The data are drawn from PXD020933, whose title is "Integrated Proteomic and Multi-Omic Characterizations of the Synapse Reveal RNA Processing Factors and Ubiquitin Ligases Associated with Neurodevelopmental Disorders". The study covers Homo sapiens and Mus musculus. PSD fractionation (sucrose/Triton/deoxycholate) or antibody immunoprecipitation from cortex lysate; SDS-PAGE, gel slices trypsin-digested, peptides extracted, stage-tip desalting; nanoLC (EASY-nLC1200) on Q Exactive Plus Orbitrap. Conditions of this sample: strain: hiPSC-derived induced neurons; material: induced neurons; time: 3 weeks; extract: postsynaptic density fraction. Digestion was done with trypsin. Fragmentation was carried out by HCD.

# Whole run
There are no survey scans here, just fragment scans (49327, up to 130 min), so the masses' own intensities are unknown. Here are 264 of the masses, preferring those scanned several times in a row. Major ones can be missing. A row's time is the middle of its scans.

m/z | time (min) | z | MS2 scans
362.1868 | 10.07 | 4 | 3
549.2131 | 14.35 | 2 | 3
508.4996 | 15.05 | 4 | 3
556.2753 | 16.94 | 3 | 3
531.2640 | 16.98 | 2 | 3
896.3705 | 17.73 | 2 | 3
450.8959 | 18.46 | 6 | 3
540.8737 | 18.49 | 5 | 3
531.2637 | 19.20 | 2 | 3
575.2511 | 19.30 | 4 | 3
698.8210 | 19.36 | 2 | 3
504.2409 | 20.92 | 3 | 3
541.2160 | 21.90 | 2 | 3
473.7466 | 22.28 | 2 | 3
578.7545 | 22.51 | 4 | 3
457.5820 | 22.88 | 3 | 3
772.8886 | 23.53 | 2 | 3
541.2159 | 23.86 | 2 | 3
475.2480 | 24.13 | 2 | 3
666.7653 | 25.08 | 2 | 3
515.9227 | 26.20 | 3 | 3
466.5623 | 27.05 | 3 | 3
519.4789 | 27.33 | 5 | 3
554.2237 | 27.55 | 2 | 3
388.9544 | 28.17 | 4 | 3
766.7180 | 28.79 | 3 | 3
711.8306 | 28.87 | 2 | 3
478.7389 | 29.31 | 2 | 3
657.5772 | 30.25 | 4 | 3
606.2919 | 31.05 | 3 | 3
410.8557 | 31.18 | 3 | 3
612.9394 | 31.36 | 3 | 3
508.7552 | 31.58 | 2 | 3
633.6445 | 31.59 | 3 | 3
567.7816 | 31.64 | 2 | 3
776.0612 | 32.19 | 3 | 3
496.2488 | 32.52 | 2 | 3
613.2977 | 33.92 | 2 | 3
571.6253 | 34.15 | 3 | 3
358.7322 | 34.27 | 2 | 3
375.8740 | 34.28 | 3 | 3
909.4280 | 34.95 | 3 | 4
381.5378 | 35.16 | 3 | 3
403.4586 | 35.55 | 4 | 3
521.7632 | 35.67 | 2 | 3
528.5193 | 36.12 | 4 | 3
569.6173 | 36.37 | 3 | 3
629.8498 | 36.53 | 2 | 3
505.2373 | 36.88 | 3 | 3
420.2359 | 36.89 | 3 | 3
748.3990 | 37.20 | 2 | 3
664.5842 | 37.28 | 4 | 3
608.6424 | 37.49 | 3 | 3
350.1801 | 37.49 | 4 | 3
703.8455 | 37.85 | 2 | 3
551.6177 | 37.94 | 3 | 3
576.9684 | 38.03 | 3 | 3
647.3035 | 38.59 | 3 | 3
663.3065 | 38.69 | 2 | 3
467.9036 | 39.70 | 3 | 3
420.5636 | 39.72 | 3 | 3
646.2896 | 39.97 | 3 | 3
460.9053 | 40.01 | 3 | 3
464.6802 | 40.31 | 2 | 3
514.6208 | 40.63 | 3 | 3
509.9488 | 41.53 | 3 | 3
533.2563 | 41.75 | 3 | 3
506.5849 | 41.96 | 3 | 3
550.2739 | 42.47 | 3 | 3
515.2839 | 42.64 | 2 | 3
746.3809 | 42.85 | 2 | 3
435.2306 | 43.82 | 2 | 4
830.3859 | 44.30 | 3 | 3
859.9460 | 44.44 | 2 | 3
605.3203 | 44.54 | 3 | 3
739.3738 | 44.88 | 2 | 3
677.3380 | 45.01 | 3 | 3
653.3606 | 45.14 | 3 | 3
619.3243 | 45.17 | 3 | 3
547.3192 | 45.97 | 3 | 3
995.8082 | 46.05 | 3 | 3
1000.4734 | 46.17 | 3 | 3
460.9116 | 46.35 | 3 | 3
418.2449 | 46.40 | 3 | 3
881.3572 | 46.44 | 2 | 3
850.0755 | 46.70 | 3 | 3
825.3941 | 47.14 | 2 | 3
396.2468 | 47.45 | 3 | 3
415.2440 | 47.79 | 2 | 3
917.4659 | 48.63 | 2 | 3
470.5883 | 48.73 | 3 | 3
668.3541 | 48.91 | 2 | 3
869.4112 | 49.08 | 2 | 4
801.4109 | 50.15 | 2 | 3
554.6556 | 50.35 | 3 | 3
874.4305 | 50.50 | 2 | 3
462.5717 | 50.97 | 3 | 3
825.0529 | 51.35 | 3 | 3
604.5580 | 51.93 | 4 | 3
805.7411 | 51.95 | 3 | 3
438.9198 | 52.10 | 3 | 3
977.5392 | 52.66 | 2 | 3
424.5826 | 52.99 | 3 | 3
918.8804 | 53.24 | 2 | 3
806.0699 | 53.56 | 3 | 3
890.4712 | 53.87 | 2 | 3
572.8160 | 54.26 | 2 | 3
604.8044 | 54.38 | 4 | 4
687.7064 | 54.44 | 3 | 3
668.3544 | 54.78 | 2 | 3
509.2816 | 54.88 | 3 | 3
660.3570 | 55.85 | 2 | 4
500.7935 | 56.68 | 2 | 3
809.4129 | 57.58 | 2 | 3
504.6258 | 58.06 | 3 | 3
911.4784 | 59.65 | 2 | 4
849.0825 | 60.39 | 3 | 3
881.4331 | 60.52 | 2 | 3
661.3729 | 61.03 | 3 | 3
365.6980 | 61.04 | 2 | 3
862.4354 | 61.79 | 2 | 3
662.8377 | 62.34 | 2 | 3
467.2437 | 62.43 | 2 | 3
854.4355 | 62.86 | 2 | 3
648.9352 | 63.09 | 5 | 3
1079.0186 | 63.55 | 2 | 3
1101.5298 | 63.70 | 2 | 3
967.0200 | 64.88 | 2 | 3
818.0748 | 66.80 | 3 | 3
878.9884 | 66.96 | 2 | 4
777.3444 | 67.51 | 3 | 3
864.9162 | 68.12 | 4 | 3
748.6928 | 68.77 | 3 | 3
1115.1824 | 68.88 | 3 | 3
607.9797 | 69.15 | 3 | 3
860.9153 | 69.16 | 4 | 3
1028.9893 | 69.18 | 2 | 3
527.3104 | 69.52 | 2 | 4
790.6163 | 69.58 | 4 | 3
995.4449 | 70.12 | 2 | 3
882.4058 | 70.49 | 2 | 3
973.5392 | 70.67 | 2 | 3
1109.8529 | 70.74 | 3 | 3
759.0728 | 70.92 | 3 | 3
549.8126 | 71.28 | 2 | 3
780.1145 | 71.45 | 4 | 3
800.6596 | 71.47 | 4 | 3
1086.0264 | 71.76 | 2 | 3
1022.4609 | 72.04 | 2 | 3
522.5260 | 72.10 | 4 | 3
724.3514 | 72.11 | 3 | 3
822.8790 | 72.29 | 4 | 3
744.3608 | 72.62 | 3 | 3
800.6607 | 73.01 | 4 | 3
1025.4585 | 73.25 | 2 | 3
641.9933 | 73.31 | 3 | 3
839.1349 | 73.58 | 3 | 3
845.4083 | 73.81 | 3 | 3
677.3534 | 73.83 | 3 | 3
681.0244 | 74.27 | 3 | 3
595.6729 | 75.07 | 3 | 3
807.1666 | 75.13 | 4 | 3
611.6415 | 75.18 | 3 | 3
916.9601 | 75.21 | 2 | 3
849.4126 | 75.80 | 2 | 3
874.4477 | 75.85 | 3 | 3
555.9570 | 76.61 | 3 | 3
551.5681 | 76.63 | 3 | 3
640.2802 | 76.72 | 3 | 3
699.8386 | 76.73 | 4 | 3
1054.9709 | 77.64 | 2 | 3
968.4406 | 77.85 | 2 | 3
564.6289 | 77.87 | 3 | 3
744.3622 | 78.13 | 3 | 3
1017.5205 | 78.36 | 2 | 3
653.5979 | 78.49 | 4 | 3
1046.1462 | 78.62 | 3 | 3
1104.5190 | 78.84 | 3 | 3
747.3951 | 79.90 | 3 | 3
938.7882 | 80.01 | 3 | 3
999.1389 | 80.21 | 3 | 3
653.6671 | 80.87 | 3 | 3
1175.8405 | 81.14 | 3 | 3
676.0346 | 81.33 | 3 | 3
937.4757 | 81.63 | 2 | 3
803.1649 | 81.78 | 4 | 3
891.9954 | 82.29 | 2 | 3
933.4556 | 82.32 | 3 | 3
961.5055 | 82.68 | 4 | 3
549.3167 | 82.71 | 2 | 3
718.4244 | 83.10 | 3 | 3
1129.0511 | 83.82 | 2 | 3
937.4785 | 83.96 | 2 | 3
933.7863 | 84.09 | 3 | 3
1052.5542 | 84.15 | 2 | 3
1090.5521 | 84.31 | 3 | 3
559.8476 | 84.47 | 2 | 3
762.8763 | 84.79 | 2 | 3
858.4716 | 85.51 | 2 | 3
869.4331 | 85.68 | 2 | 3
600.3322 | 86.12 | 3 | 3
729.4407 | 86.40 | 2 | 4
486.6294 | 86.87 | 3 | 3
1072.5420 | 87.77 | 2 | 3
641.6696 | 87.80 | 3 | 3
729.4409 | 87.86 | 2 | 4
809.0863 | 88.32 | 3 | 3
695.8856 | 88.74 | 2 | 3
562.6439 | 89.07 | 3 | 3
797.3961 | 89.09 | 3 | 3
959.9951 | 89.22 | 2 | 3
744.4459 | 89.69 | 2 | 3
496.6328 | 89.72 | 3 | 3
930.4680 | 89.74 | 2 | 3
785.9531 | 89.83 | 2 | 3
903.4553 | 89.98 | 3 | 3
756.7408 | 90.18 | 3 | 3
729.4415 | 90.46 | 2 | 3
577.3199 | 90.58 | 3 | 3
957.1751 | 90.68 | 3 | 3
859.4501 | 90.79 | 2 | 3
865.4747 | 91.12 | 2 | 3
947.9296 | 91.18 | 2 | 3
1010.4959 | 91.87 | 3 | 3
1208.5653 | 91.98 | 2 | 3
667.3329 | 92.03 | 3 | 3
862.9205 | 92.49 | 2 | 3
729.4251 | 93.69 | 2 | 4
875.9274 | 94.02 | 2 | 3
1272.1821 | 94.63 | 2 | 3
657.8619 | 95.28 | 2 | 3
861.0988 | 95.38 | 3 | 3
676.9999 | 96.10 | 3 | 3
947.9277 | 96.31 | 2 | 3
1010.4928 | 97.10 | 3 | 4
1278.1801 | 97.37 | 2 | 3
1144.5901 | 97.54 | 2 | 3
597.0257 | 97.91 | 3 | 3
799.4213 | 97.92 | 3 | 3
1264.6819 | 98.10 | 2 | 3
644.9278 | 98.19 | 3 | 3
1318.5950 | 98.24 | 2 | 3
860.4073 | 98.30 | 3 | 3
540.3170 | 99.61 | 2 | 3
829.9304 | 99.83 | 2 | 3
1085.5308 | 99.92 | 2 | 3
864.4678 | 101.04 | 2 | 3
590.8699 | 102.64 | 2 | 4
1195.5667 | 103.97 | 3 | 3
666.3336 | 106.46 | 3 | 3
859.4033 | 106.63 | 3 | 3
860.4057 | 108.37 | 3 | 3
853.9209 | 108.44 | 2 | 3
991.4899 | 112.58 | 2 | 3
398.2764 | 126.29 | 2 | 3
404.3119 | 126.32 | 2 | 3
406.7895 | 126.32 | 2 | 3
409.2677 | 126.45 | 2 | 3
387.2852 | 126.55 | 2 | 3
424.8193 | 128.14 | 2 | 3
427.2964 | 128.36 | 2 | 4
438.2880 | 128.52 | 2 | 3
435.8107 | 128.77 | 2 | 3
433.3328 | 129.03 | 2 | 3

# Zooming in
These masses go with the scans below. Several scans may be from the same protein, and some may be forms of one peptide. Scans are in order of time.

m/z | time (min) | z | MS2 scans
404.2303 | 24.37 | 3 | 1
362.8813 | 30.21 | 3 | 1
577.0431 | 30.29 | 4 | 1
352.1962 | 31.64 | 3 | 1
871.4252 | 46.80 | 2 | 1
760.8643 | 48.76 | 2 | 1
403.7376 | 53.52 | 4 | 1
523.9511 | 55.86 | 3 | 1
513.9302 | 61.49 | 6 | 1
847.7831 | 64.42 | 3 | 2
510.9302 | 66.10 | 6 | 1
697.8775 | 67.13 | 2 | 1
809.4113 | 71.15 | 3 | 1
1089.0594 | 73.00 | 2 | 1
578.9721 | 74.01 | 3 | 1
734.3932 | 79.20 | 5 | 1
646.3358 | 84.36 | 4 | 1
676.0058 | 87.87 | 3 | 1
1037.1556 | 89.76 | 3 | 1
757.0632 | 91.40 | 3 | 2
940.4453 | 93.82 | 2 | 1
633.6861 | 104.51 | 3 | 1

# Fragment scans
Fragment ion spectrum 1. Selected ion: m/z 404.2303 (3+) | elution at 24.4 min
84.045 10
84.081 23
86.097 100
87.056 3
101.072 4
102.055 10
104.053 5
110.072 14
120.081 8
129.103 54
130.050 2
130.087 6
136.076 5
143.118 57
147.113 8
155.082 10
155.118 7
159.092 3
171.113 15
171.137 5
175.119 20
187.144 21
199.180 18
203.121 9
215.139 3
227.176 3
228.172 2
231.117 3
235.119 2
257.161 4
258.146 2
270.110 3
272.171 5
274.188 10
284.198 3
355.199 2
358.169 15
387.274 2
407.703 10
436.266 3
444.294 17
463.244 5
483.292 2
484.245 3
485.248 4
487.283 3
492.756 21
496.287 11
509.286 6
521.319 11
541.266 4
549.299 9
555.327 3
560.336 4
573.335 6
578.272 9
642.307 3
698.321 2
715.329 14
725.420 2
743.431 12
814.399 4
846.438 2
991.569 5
Explained peaks: 175.119 -> y1+ | 463.244 -> y3+ | 578.272 -> y4+ | 715.329 -> y5+ | 358.169 -> y5++ | 814.399 -> y6+ | 407.703 -> y6++ | 492.756 -> y8++ | 549.299 -> y9++ | 227.176 -> b2+ | 284.198 -> b3+ | 484.245 -> y8-NH3++ | 199.180 -> a2+ | 84.081 -> imm. K-NH3 | 86.097 -> imm. L/I | 110.072 -> imm. H
Peptide: LLGLVHDC(cam)KR, 0.99
Protein: Neurogenin-2 (NEUROG2, Q9H2A3)

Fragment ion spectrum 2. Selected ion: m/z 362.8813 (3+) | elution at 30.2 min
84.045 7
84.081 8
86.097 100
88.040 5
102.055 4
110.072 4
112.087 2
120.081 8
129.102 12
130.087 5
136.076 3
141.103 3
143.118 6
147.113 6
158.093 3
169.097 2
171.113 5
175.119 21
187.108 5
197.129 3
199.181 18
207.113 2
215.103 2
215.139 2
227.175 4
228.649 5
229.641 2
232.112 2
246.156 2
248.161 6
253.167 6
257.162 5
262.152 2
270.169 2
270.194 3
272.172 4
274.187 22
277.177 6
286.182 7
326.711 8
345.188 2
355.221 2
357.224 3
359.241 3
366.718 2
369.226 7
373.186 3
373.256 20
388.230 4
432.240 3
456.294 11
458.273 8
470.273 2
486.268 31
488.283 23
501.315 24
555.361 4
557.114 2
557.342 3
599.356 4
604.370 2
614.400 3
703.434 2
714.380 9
Explained peaks: 175.119 -> y1+ | 274.187 -> y2+ | 373.256 -> y3+ | 488.283 -> y4+ | 270.194 -> b2+ | 357.224 -> b3+ | 486.268 -> b4+ | 599.356 -> b5+ | 714.380 -> b6+ | 158.093 -> y1-NH3+ | 257.162 -> y2-NH3+ | 470.273 -> y4-H2O+ | 253.167 -> b2-NH3+ | 458.273 -> a4+ | 187.108 -> int. DV-CO | 215.103 -> int. DV | 373.186 -> int. RSE | 84.045 -> imm. E-H2O | 86.097 -> imm. L/I | 88.040 -> imm. D | 102.055 -> imm. E | 112.087 -> imm. R-NH3
Peptide: LRSELDVVR, 0.99
Protein: TOM1-like protein 2 (TOM1L2, Q6ZVM7)

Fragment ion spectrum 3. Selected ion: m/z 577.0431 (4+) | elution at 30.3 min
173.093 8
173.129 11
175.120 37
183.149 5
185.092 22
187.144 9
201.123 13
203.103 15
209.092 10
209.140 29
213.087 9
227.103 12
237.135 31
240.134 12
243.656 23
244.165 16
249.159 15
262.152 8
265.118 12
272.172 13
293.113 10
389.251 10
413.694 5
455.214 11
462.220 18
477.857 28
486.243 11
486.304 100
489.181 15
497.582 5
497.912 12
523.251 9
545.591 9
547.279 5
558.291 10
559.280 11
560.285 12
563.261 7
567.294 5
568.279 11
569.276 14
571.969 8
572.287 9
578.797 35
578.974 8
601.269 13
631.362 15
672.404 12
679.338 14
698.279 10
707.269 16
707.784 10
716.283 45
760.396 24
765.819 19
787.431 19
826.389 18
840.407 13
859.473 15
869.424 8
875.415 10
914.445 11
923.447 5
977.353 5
Explained peaks: 175.120 -> y1+ | 389.251 -> y3+ | 486.304 -> y4+ | 243.656 -> y4++ | 672.404 -> y6+ | 787.431 -> y7+ | 237.135 -> b2+ | 209.140 -> a2+
Peptide: HVFGKPASKENC(cam)YDSVPITR, 0.90
Protein: Coronin-2A (CORO2A, Q92828)

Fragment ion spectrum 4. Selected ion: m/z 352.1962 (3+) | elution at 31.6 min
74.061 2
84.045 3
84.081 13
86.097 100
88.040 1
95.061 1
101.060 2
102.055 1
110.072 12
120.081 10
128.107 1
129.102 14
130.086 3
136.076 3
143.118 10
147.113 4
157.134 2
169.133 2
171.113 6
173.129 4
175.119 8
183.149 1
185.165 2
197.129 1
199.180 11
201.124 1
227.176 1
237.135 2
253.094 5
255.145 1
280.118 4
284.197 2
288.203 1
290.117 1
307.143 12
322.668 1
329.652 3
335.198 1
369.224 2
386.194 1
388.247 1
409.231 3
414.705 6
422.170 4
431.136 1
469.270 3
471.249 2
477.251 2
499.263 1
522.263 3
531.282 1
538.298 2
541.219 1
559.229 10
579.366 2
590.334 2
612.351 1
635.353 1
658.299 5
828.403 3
Relative to scan 1, this peptide measures about 156.10 Da lighter. Shared peaks include that scan's b2+ and b3+. Moved by the same mass, divided by the ion's charge: that scan's y3+ to 307.143 (y2+ here), y4+ to 422.170 (y3+ here), y5+ to 559.229 (y4+ here), y5++ to 280.118 (y4++ here), y6+ to 658.299 (y5+ here).
Explained peaks: 147.113 -> y1+ | 74.061 -> y1++ | 307.143 -> y2+ | 422.170 -> y3+ | 559.229 -> y4+ | 280.118 -> y4++ | 658.299 -> y5+ | 329.652 -> y5++ | 386.194 -> y6++ | 828.403 -> y7+ | 414.705 -> y7++ | 471.249 -> y8++ | 227.176 -> b2+ | 284.197 -> b3+ | 129.102 -> y1-H2O+ | 130.086 -> y1-NH3+ | 290.117 -> y2-NH3+ | 541.219 -> y4-H2O+ | 199.180 -> a2+ | 143.118 -> int. LG-CO | 171.113 -> int. LG | 237.135 -> int. VH | 253.094 -> int. HD | 84.081 -> imm. K-NH3 | 86.097 -> imm. L/I | 88.040 -> imm. D | 110.072 -> imm. H
Peptide: LLGLVHDC(cam)K, 0.99
Protein: Neurogenin-2 (NEUROG2, Q9H2A3)

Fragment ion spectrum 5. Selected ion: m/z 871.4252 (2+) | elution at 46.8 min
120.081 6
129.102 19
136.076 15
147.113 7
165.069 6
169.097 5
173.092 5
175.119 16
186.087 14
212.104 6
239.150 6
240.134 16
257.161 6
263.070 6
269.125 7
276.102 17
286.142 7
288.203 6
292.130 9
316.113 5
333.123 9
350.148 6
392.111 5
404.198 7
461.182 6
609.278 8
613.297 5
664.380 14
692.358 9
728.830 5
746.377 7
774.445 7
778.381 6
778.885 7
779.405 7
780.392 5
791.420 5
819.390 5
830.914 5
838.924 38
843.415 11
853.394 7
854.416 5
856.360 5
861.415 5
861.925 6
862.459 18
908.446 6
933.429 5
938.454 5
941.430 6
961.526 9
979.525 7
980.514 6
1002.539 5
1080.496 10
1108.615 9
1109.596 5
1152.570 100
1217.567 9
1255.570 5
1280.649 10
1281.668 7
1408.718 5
Explained peaks: 175.119 -> y1+ | 288.203 -> y2+ | 664.380 -> y6+ | 779.405 -> y7+ | 908.446 -> y8+ | 1152.570 -> y10+ | 1408.718 -> y12+ | 778.381 -> y13++ | 186.087 -> b2+ | 333.123 -> b3+ | 461.182 -> b4+ | 269.125 -> b3-CH4SO+ | 838.924 -> precursor-CH4SO++ | 861.925 -> precursor-H2O++ | 316.113 -> int. EDA | 404.198 -> int. M(ox)QK | 120.081 -> imm. F | 778.885 -> y13++ M+1
Peptide: GQM(ox)QKPFEDASFALR with an M+1 precursor, 0.90
Protein: Peptidyl-prolyl cis-trans isomerase NIMA-interacting 1 (PIN1, Q13526)

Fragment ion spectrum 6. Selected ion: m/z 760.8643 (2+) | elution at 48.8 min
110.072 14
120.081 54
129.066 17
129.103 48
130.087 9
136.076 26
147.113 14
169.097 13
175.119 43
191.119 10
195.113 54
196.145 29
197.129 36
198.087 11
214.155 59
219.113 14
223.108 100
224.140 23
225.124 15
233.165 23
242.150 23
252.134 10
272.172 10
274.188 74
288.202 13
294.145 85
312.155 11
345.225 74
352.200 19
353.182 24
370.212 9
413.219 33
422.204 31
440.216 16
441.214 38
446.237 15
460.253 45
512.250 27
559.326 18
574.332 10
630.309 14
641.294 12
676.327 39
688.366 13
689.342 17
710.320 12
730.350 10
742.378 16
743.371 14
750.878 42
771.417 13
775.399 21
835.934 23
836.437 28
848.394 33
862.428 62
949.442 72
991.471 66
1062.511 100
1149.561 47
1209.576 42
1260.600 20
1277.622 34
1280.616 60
Explained peaks: 175.119 -> y1+ | 274.188 -> y2+ | 446.237 -> y4+ | 676.327 -> y6+ | 775.399 -> y7+ | 862.428 -> y8+ | 991.471 -> y9+ | 1062.511 -> y10+ | 1209.576 -> y11+ | 1280.616 -> y12+ | 689.342 -> y13++ | 312.155 -> b3+ | 223.108 -> b2-H2O+ | 294.145 -> b3-H2O+ | 441.214 -> b4-H2O+ | 512.250 -> b5-H2O+ | 641.294 -> b6-H2O+ | 169.097 -> int. PA | 191.119 -> int. AF-CO | 219.113 -> int. AF | 120.081 -> imm. F
Peptide: (ac)-TPAFAESVTEGDVR, 0.70; alternatively none of these, 0.30
Protein: Dihydrolipoyllysine-residue succinyltransferase component of 2-oxoglutarate dehydrogenase complex, mitochondrial (DLST, P36957), if the peptide is right

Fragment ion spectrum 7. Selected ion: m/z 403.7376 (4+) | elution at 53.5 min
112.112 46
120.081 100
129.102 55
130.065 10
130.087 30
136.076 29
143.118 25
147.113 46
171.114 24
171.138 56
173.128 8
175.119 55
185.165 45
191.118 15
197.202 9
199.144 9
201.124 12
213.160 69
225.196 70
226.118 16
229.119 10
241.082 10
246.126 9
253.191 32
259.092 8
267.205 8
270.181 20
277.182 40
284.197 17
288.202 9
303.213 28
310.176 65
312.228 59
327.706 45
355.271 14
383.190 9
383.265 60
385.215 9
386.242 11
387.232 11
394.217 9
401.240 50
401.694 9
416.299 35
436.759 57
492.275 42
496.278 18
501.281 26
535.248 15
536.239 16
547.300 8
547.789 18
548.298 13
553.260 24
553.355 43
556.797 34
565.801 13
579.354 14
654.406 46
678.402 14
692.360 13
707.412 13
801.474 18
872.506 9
Explained peaks: 175.119 -> y1+ | 303.213 -> y2+ | 416.299 -> y3+ | 553.355 -> y4+ | 277.182 -> y4++ | 654.406 -> y5+ | 327.706 -> y5++ | 801.474 -> y6+ | 401.240 -> y6++ | 872.506 -> y7+ | 436.759 -> y7++ | 501.281 -> y8++ | 565.801 -> y9++ | 213.160 -> b2+ | 312.228 -> b3+ | 383.265 -> b4+ | 492.275 -> y8-H2O++ | 556.797 -> y9-H2O++ | 185.165 -> a2+ | 355.271 -> a4+ | 143.118 -> int. VA-CO | 171.114 -> int. VA | 199.144 -> int. VV | 201.124 -> int. VE-CO | 229.119 -> int. VE | 241.082 -> int. EE-H2O | 259.092 -> int. EE | 270.181 -> int. VVA | 120.081 -> imm. F
Peptide: LVVAVEEAFTHIKR, 0.99
Protein: Vang-like protein 2 (VANGL2, Q9ULK5)

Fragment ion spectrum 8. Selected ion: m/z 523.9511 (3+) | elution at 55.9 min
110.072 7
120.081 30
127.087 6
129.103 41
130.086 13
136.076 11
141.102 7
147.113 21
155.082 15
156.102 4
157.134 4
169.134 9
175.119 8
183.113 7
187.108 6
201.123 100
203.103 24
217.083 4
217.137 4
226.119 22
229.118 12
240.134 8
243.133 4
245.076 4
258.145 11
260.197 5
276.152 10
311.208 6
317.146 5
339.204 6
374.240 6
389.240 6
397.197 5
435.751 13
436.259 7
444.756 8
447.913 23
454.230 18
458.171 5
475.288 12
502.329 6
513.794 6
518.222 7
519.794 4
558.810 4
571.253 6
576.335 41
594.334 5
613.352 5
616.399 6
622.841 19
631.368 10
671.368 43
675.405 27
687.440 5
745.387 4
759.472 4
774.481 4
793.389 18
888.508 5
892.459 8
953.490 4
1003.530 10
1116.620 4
Explained peaks: 147.113 -> y1+ | 276.152 -> y2+ | 389.240 -> y3+ | 502.329 -> y4+ | 631.368 -> y5+ | 759.472 -> y6+ | 888.508 -> y7+ | 444.756 -> y7++ | 1003.530 -> y8+ | 1116.620 -> y9+ | 558.810 -> y9++ | 594.334 -> y10++ | 622.841 -> y11++ | 671.368 -> y12++ | 447.913 -> y12+++ | 229.118 -> b2+ | 454.230 -> b5+ | 129.103 -> y1-H2O+ | 130.086 -> y1-NH3+ | 258.145 -> y2-H2O+ | 613.352 -> y5-H2O+ | 435.751 -> y7-H2O++ | 201.123 -> a2+ | 127.087 -> int. PG-CO | 155.082 -> int. PG | 217.083 -> int. DE-CO | 226.119 -> int. PGA | 243.133 -> int. EL | 245.076 -> int. DE | 339.204 -> int. LPGA
Peptide: DLPGALDEKELIEK, 0.99
Protein: ADP-ribosylation factor-like protein 8A (ARL8A, Q96BM9)
Likely also present: FKGPFTDVVTTNLK, 3+, precursor 522.96. Ions: 260.197 -> y2+ | 374.240 -> y3+ | 475.288 -> y4+ | 576.335 -> y5+ | 675.405 -> y6+ | 793.389 -> b7+ | 892.459 -> b8+

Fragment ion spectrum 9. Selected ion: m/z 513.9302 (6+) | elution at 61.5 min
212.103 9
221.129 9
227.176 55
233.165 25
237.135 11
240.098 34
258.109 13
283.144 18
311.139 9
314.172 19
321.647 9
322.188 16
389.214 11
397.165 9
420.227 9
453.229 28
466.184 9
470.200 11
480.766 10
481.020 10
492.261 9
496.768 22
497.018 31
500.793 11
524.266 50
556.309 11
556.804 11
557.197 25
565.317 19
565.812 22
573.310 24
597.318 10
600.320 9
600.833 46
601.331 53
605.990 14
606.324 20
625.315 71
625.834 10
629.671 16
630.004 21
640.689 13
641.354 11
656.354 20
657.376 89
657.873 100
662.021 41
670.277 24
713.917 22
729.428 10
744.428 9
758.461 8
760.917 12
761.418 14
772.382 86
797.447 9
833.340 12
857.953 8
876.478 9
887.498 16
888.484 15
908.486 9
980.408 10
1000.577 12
Explained peaks: 597.318 -> y4+ | 420.227 -> y6++ | 760.917 -> y12++ | 857.953 -> y14++ | 908.486 -> y15++ | 605.990 -> y15+++ | 629.671 -> y16+++ | 662.021 -> y17+++ | 237.135 -> b2+ | 397.165 -> b3+ | 557.197 -> b4+ | 670.277 -> b5+ | 833.340 -> b6+ | 980.408 -> b7+ | 876.478 -> y15-CH4SO++ | 606.324 -> y15+++ M+1 | 630.004 -> y16+++ M+1 | 761.418 -> y12++ M+1
Peptide: VHC(cam)C(cam)LYFIPATGHSLRPLDIEFM(ox)KR with an M+2 precursor, 0.99
Protein: Septin-9 (SEPTIN9, Q9UHD8)

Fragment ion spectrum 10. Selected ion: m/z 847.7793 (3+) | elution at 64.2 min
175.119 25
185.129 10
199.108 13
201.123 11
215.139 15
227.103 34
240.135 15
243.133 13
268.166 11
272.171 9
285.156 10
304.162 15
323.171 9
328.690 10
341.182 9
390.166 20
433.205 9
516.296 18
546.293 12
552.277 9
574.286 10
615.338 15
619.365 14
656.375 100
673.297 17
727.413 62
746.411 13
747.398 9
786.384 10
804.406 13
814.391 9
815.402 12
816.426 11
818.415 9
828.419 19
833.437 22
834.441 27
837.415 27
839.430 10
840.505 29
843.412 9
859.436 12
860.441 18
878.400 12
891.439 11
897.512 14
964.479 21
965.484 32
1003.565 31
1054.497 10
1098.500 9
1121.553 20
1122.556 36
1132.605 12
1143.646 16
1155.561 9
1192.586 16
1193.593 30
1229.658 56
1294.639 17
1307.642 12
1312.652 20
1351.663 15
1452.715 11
Explained peaks: 175.119 -> y1+ | 656.375 -> y6+ | 328.690 -> y6++ | 727.413 -> y7+ | 840.505 -> y8+ | 1003.565 -> y9+ | 1132.605 -> y10+ | 1229.658 -> y11+ | 615.338 -> y11++ | 243.133 -> b2+ | 897.512 -> b8+ | 1312.652 -> b12+ | 814.391 -> y15-NH3++ | 1193.593 -> b11-H2O+ | 1294.639 -> b12-H2O+ | 215.139 -> a2+ | 285.156 -> int. NGL | 390.166 -> int. PEY | 574.286 -> int. PEYLA
Peptide: LENGLIKEPC(cam)GTPEYLAPEVVGR, 0.90
Protein: CaM kinase-like vesicle-associated protein (CAMKV, Q8NCB2)

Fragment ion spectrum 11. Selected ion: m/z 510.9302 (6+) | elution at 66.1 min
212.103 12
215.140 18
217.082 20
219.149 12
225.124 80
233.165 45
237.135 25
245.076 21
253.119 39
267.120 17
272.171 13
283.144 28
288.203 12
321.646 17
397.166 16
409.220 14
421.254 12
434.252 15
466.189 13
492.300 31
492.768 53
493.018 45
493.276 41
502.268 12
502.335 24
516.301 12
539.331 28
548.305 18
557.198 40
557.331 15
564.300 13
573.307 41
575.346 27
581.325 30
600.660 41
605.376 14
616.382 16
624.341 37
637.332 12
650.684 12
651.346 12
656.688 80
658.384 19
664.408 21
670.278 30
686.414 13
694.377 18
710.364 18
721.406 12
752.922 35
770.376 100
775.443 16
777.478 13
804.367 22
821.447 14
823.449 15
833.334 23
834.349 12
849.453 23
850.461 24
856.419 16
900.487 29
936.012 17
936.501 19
Explained peaks: 434.252 -> y3+ | 581.325 -> y4+ | 710.364 -> y5+ | 823.449 -> y6+ | 752.922 -> y12++ | 821.447 -> y13++ | 900.487 -> y15++ | 600.660 -> y15+++ | 936.012 -> y16++ | 624.341 -> y16+++ | 656.688 -> y17+++ | 694.377 -> y18+++ | 237.135 -> b2+ | 397.166 -> b3+ | 557.198 -> b4+ | 670.278 -> b5+ | 833.334 -> b6+ | 564.300 -> y4-NH3+
Peptide: VHC(cam)C(cam)LYFIPATGHSLRPLDIEFMKR, 0.99
Protein: Septin-9 (SEPTIN9, Q9UHD8)

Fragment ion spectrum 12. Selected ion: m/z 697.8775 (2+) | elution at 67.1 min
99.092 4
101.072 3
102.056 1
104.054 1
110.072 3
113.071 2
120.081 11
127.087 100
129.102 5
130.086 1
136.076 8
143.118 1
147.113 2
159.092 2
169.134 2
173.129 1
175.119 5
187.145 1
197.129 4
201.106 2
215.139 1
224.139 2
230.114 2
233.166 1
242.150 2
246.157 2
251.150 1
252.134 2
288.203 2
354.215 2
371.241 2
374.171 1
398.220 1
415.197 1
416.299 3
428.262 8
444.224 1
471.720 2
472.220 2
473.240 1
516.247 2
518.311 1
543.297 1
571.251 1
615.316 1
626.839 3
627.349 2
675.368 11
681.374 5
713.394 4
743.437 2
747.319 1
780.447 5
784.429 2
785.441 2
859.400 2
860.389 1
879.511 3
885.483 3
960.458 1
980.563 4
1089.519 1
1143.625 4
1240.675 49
Explained peaks: -
Peptide: unidentified

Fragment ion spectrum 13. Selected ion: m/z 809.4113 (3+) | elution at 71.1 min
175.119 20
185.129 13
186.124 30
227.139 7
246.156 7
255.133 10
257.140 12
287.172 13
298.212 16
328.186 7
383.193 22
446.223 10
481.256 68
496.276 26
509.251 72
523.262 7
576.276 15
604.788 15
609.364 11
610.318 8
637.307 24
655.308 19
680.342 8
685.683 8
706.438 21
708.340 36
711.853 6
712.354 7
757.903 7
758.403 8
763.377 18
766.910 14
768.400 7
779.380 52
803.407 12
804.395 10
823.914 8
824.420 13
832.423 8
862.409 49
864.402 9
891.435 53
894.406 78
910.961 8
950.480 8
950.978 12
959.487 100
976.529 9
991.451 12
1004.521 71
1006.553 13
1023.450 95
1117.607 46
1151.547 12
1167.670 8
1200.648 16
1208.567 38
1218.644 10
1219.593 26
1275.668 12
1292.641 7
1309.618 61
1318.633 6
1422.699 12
Explained peaks: -
Peptide: not identified

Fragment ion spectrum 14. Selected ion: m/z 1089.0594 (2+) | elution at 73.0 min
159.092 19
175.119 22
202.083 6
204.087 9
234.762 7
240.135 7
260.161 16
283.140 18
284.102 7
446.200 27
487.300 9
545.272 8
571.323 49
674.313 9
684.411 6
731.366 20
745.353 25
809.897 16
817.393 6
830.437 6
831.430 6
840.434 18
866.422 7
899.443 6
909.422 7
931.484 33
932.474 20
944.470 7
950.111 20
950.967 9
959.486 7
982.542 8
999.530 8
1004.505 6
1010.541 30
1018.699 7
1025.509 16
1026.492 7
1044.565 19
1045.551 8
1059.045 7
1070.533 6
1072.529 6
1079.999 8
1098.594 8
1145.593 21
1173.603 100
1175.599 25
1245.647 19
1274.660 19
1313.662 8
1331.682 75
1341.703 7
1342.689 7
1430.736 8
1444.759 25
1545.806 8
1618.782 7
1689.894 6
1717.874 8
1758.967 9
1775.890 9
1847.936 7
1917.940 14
Explained peaks: 260.161 -> y2+ | 1004.505 -> y9+ | 840.434 -> b8+ | 1010.541 -> b10+ | 1173.603 -> b11+ | 1341.703 -> b13+ | 1618.782 -> b15+ | 809.897 -> b15++ | 1717.874 -> b16+ | 1917.940 -> b18+ | 959.486 -> b18++ | 950.967 -> b18-NH3++ | 982.542 -> a10+ | 283.140 -> int. PAN | 545.272 -> int. PANYV | 674.313 -> int. PANYVE
Peptide: GRLDNGQVGLYPANYVEAIQ, 0.90
Protein: Protein kinase C and casein kinase substrate in neurons protein 2 (PACSIN2, Q9UNF0)

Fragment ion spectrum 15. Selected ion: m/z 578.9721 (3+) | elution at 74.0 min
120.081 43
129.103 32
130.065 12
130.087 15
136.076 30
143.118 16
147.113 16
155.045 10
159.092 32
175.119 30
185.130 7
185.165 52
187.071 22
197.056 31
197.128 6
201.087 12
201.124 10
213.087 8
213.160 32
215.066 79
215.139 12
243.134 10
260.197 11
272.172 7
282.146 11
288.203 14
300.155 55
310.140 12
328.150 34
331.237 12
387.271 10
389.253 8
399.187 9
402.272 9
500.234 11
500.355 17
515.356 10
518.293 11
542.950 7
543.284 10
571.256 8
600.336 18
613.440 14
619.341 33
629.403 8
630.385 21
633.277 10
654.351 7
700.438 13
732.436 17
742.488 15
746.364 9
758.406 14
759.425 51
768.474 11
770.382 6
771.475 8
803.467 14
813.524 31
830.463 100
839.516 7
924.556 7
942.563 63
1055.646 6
Explained peaks: 175.119 -> y1+ | 288.203 -> y2+ | 389.253 -> y3+ | 518.293 -> y4+ | 619.341 -> y5+ | 732.436 -> y6+ | 803.467 -> y7+ | 633.277 -> b5+ | 746.364 -> b6+ | 120.081 -> imm. F | 136.076 -> imm. Y | 159.092 -> imm. W
Peptide: FAHNYIWALTETLR, 0.99
Protein: Neurogenin-2 (NEUROG2, Q9H2A3)

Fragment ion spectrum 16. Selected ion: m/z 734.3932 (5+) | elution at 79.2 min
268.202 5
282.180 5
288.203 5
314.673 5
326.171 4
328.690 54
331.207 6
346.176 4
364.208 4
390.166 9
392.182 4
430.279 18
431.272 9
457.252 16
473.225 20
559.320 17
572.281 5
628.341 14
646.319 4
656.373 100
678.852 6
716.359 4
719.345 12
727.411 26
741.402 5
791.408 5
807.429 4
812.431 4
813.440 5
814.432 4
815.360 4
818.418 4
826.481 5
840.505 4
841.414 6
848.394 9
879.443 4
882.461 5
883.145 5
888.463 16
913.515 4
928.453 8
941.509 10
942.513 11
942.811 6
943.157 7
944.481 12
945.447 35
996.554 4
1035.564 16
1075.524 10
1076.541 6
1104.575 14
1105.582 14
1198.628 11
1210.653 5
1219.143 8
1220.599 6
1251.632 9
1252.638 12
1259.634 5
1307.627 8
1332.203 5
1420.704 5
Explained peaks: 331.207 -> y3+ | 430.279 -> y4+ | 559.320 -> y5+ | 656.373 -> y6+ | 328.690 -> y6++ | 727.411 -> y7+ | 364.208 -> y7++ | 812.431 -> b7+ | 996.554 -> b9+ | 741.402 -> b13++ | 1219.143 -> b22++ | 1332.203 -> b24++ | 888.463 -> b24+++ | 942.811 -> b25+++ | 282.180 -> int. LAP | 326.171 -> int. PEV | 390.166 -> int. PEY | 813.440 -> b7+ M+1
Peptide: IVISDFHLAKLEN(deam)GLIKEPC(cam)GTPEYLAPEVVGR with an M+2 precursor, 0.90
Protein: CaM kinase-like vesicle-associated protein (CAMKV, Q8NCB2)

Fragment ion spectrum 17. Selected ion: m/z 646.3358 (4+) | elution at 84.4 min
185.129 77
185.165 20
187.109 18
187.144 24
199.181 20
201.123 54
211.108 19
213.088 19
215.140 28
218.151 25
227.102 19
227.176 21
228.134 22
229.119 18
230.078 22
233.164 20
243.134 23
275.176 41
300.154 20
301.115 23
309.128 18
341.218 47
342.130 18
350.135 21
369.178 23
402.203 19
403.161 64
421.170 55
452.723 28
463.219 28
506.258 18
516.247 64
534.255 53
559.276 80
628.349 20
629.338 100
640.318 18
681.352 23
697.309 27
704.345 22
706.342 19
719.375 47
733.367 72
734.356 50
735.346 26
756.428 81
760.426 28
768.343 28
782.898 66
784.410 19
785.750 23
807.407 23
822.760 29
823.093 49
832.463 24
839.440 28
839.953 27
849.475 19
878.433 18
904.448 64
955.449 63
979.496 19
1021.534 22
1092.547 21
Explained peaks: 218.151 -> y2+ | 559.276 -> y5+ | 706.342 -> y6+ | 904.448 -> y8+ | 452.723 -> y8++ | 697.309 -> b6+ | 768.343 -> b7+ | 534.255 -> b10++ | 733.367 -> b13++ | 782.898 -> b14++ | 839.440 -> b15++ | 201.123 -> y2-NH3+ | 704.345 -> b7-CH4SO+ | 300.154 -> int. ALD | 342.130 -> int. PED
Peptide: M(ox)HNLNAALDALREVLPTFPEDAK with an M+1 precursor, 0.90
Protein: Neurogenin-2 (NEUROG2, Q9H2A3)

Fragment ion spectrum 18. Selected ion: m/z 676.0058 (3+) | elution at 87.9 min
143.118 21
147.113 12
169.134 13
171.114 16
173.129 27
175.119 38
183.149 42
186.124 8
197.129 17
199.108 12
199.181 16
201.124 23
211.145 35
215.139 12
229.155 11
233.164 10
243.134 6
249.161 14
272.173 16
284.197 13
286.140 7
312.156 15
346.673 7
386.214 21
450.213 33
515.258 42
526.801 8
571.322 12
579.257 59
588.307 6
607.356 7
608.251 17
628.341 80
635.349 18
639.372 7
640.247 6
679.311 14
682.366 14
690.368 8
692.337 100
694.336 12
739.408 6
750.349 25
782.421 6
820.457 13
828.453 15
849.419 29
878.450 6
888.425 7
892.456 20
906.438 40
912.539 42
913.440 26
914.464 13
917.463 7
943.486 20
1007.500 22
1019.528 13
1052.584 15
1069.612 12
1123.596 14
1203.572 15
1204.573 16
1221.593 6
Explained peaks: 175.119 -> y1+ | 450.213 -> y3+ | 579.257 -> y4+ | 692.337 -> y5+ | 346.673 -> y5++ | 892.456 -> y7+ | 1007.500 -> y8+ | 750.349 -> b7+ | 849.419 -> b8+ | 906.438 -> b9+ | 1019.528 -> b10+ | 1221.593 -> b12+ | 386.214 -> y3-CH4SO+ | 515.258 -> y4-CH4SO+ | 628.341 -> y5-CH4SO+ | 943.486 -> y8-CH4SO+ | 888.425 -> b9-H2O+ | 1203.572 -> b12-H2O+ | 286.140 -> int. GID | 312.156 -> int. PVD | 679.311 -> int. PVDFGY | 1204.573 -> b12-H2O+ M+1
Peptide: APVDFGYVGIDSILEQM(ox)R, 0.98
Protein: Septin-9 (SEPTIN9, Q9UHD8)

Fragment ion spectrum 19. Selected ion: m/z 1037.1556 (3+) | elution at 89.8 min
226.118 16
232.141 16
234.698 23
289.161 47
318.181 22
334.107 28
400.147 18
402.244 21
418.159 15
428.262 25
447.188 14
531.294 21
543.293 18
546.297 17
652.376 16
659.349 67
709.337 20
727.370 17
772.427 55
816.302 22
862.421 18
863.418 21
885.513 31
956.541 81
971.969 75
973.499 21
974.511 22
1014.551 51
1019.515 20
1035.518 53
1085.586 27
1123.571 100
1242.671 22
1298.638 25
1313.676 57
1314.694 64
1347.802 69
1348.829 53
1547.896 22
Explained peaks: 289.161 -> y2+ | 402.244 -> y3+ | 531.294 -> y4+ | 659.349 -> y5+ | 772.427 -> y6+ | 885.513 -> y7+ | 1014.551 -> y8+ | 1242.671 -> y10+ | 971.969 -> y17++ | 447.188 -> b4+
Peptide: VMSEMLTEM(ox)VPGQEDSSDLELLQELNR, 0.50; alternatively VMSEM(ox)LTEMVPGQEDSSDLELLQELNR, 0.35; alternatively none of these, 0.15
Protein: TOM1-like protein 2 (TOM1L2, Q6ZVM7)

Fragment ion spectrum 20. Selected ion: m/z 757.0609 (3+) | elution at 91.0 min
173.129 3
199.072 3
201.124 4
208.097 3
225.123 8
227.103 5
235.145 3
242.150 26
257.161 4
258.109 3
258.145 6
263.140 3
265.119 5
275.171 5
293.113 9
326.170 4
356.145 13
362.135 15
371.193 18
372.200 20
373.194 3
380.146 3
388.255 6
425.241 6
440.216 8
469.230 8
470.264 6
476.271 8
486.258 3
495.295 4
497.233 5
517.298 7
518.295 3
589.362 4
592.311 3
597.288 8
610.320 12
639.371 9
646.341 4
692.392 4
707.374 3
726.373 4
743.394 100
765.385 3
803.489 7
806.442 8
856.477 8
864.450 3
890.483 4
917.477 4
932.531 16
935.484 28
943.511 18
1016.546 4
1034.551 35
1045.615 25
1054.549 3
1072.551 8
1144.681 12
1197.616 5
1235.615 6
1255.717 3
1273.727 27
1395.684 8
Explained peaks: 275.171 -> y2+ | 388.255 -> y3+ | 517.298 -> y4+ | 646.341 -> y5+ | 743.394 -> y6+ | 372.200 -> y6++ | 856.477 -> y7+ | 943.511 -> y8+ | 1072.551 -> y9+ | 1235.615 -> y10+ | 495.295 -> b6+ | 610.320 -> b7+ | 707.374 -> b8+ | 806.442 -> b9+ | 935.484 -> b10+ | 1034.551 -> b11+ | 1197.616 -> b12+ | 257.161 -> y2-H2O+ | 258.145 -> y2-NH3+ | 726.373 -> y6-NH3+ | 1054.549 -> y9-H2O+ | 592.311 -> b7-H2O+ | 917.477 -> b10-H2O+ | 1016.546 -> b11-H2O+ | 1395.684 -> b14-H2O+ | 173.129 -> int. SL-CO | 201.124 -> int. SL | 227.103 -> int. PE | 235.145 -> int. VY-CO | 263.140 -> int. VY | 265.119 -> int. YE-CO | 293.113 -> int. YE | 326.170 -> int. LDP | 356.145 -> int. PEE | 362.135 -> int. YES-H2O | 380.146 -> int. YES | 425.241 -> int. LDPV | 440.216 -> int. PGGLD | 469.230 -> int. LPEE | 597.288 -> int. PEELQ
Peptide: LGPGGLDPVEVYESLPEELQK, 0.99
Protein: Hsp90 co-chaperone Cdc37 (CDC37, Q16543)
Likely also present: LQEVIETLLSLEK, 2+, precursor 757.94. Ions: 242.150 -> b2+ | 371.193 -> b3+ | 470.264 -> b4+ | 476.271 -> y4+ | 803.489 -> y7+ | 932.531 -> y8+ | 1045.615 -> y9+ | 1144.681 -> y10+ | 1273.727 -> y11+

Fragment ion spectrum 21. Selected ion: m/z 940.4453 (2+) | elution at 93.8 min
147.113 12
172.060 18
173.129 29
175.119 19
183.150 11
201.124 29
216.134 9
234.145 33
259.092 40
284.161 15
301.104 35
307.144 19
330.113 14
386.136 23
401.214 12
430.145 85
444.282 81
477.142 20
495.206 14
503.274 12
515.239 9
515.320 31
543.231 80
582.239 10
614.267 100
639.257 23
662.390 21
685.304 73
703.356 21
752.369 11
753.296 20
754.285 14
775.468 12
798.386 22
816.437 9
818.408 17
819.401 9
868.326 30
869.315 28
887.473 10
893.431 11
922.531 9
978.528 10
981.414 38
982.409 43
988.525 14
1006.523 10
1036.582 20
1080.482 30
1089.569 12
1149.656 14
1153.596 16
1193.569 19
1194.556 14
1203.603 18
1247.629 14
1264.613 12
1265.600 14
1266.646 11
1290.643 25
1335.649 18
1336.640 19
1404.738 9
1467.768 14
Explained peaks: 147.113 -> y1+ | 234.145 -> y2+ | 1247.629 -> y11+ | 216.134 -> y2-H2O+ | 887.473 -> y8-H2O+
Peptide: C(pyrocam)FDVKDVQMLQDAISK, 0.20; alternatively NPRESTGNMVTGQTVC(cam)K with an M+1 precursor, 0.10; alternatively none of these, 0.70
Protein: Hsp90 co-chaperone Cdc37 (CDC37, Q16543), if the peptide is right

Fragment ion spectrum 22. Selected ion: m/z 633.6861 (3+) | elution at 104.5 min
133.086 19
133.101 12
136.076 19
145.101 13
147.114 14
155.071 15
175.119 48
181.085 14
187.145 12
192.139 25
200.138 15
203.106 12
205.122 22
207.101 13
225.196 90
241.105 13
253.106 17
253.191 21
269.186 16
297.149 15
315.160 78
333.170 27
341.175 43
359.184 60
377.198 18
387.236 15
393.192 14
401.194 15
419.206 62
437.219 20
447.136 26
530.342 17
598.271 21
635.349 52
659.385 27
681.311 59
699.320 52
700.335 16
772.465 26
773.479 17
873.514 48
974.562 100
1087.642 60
Explained peaks: 175.119 -> y1+ | 530.342 -> y4+ | 659.385 -> y5+ | 772.465 -> y6+ | 873.514 -> y7+ | 974.562 -> y8+ | 1087.642 -> y9+ | 253.191 -> b2+ | 598.271 -> b5+ | 699.320 -> b6+ | 200.138 -> y3-NH3++ | 681.311 -> b6-H2O+ | 225.196 -> a2+ | 447.136 -> int. DDDT
Peptide: (+26)-ILDDDTIITTLENLKR, 0.90
Protein: Cytoplasmic dynein 1 heavy chain 1 (DYNC1H1, Q14204)

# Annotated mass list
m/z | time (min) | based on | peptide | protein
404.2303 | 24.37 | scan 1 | LLGLVHDC(cam)KR | NEUROG2
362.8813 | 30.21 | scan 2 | LRSELDVVR | TOM1L2
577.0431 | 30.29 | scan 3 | HVFGKPASKENC(cam)YDSVPITR | CORO2A
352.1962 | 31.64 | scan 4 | LLGLVHDC(cam)K | NEUROG2
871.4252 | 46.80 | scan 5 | GQM(ox)QKPFEDASFALR with an M+1 precursor | PIN1
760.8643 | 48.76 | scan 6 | (ac)-TPAFAESVTEGDVR (uncertain) | DLST, if the peptide is right
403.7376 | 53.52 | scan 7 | LVVAVEEAFTHIKR | VANGL2
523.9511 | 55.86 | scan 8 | DLPGALDEKELIEK | ARL8A
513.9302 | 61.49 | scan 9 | VHC(cam)C(cam)LYFIPATGHSLRPLDIEFM(ox)KR with an M+2 precursor | SEPTIN9
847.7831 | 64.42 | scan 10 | LENGLIKEPC(cam)GTPEYLAPEVVGR | CAMKV
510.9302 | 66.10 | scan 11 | VHC(cam)C(cam)LYFIPATGHSLRPLDIEFMKR | SEPTIN9
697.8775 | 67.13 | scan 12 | unlabelled | -
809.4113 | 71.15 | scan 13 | unlabelled | -
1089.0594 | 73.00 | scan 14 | GRLDNGQVGLYPANYVEAIQ | PACSIN2
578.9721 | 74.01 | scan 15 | FAHNYIWALTETLR | NEUROG2
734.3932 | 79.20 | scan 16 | IVISDFHLAKLEN(deam)GLIKEPC(cam)GTPEYLAPEVVGR with an M+2 precursor | CAMKV
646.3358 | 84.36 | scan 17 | M(ox)HNLNAALDALREVLPTFPEDAK with an M+1 precursor | NEUROG2
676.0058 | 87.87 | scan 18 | APVDFGYVGIDSILEQM(ox)R | SEPTIN9
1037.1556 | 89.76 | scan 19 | VMSEMLTEM(ox)VPGQEDSSDLELLQELNR (site uncertain) | TOM1L2
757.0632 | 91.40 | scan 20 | LGPGGLDPVEVYESLPEELQK | CDC37
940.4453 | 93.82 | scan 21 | C(pyrocam)FDVKDVQMLQDAISK (only a guess) | CDC37, if the peptide is right
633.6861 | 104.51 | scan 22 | (+26)-ILDDDTIITTLENLKR | DYNC1H1

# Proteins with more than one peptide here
- Scans 1, 4, 15 and 17: 4 peptides of Neurogenin-2 (NEUROG2, Q9H2A3). These scans cover residues 79-88, 125-147 and 156-169 of its 272 residues.
- Scans 2 and 19: 2 peptides of TOM1-like protein 2 (TOM1L2, Q6ZVM7). These scans cover residues 224-232 and 237-263 of its 507 residues.
- Scans 9, 11 and 18: 2 peptides of Septin-9 (SEPTIN9, Q9UHD8). These scans cover residues 272-289 and 408-432 of its 586 residues.
- Scans 10 and 16: 2 peptides of CaM kinase-like vesicle-associated protein (CAMKV, Q8NCB2). These scans cover residues 162-194 of its 501 residues.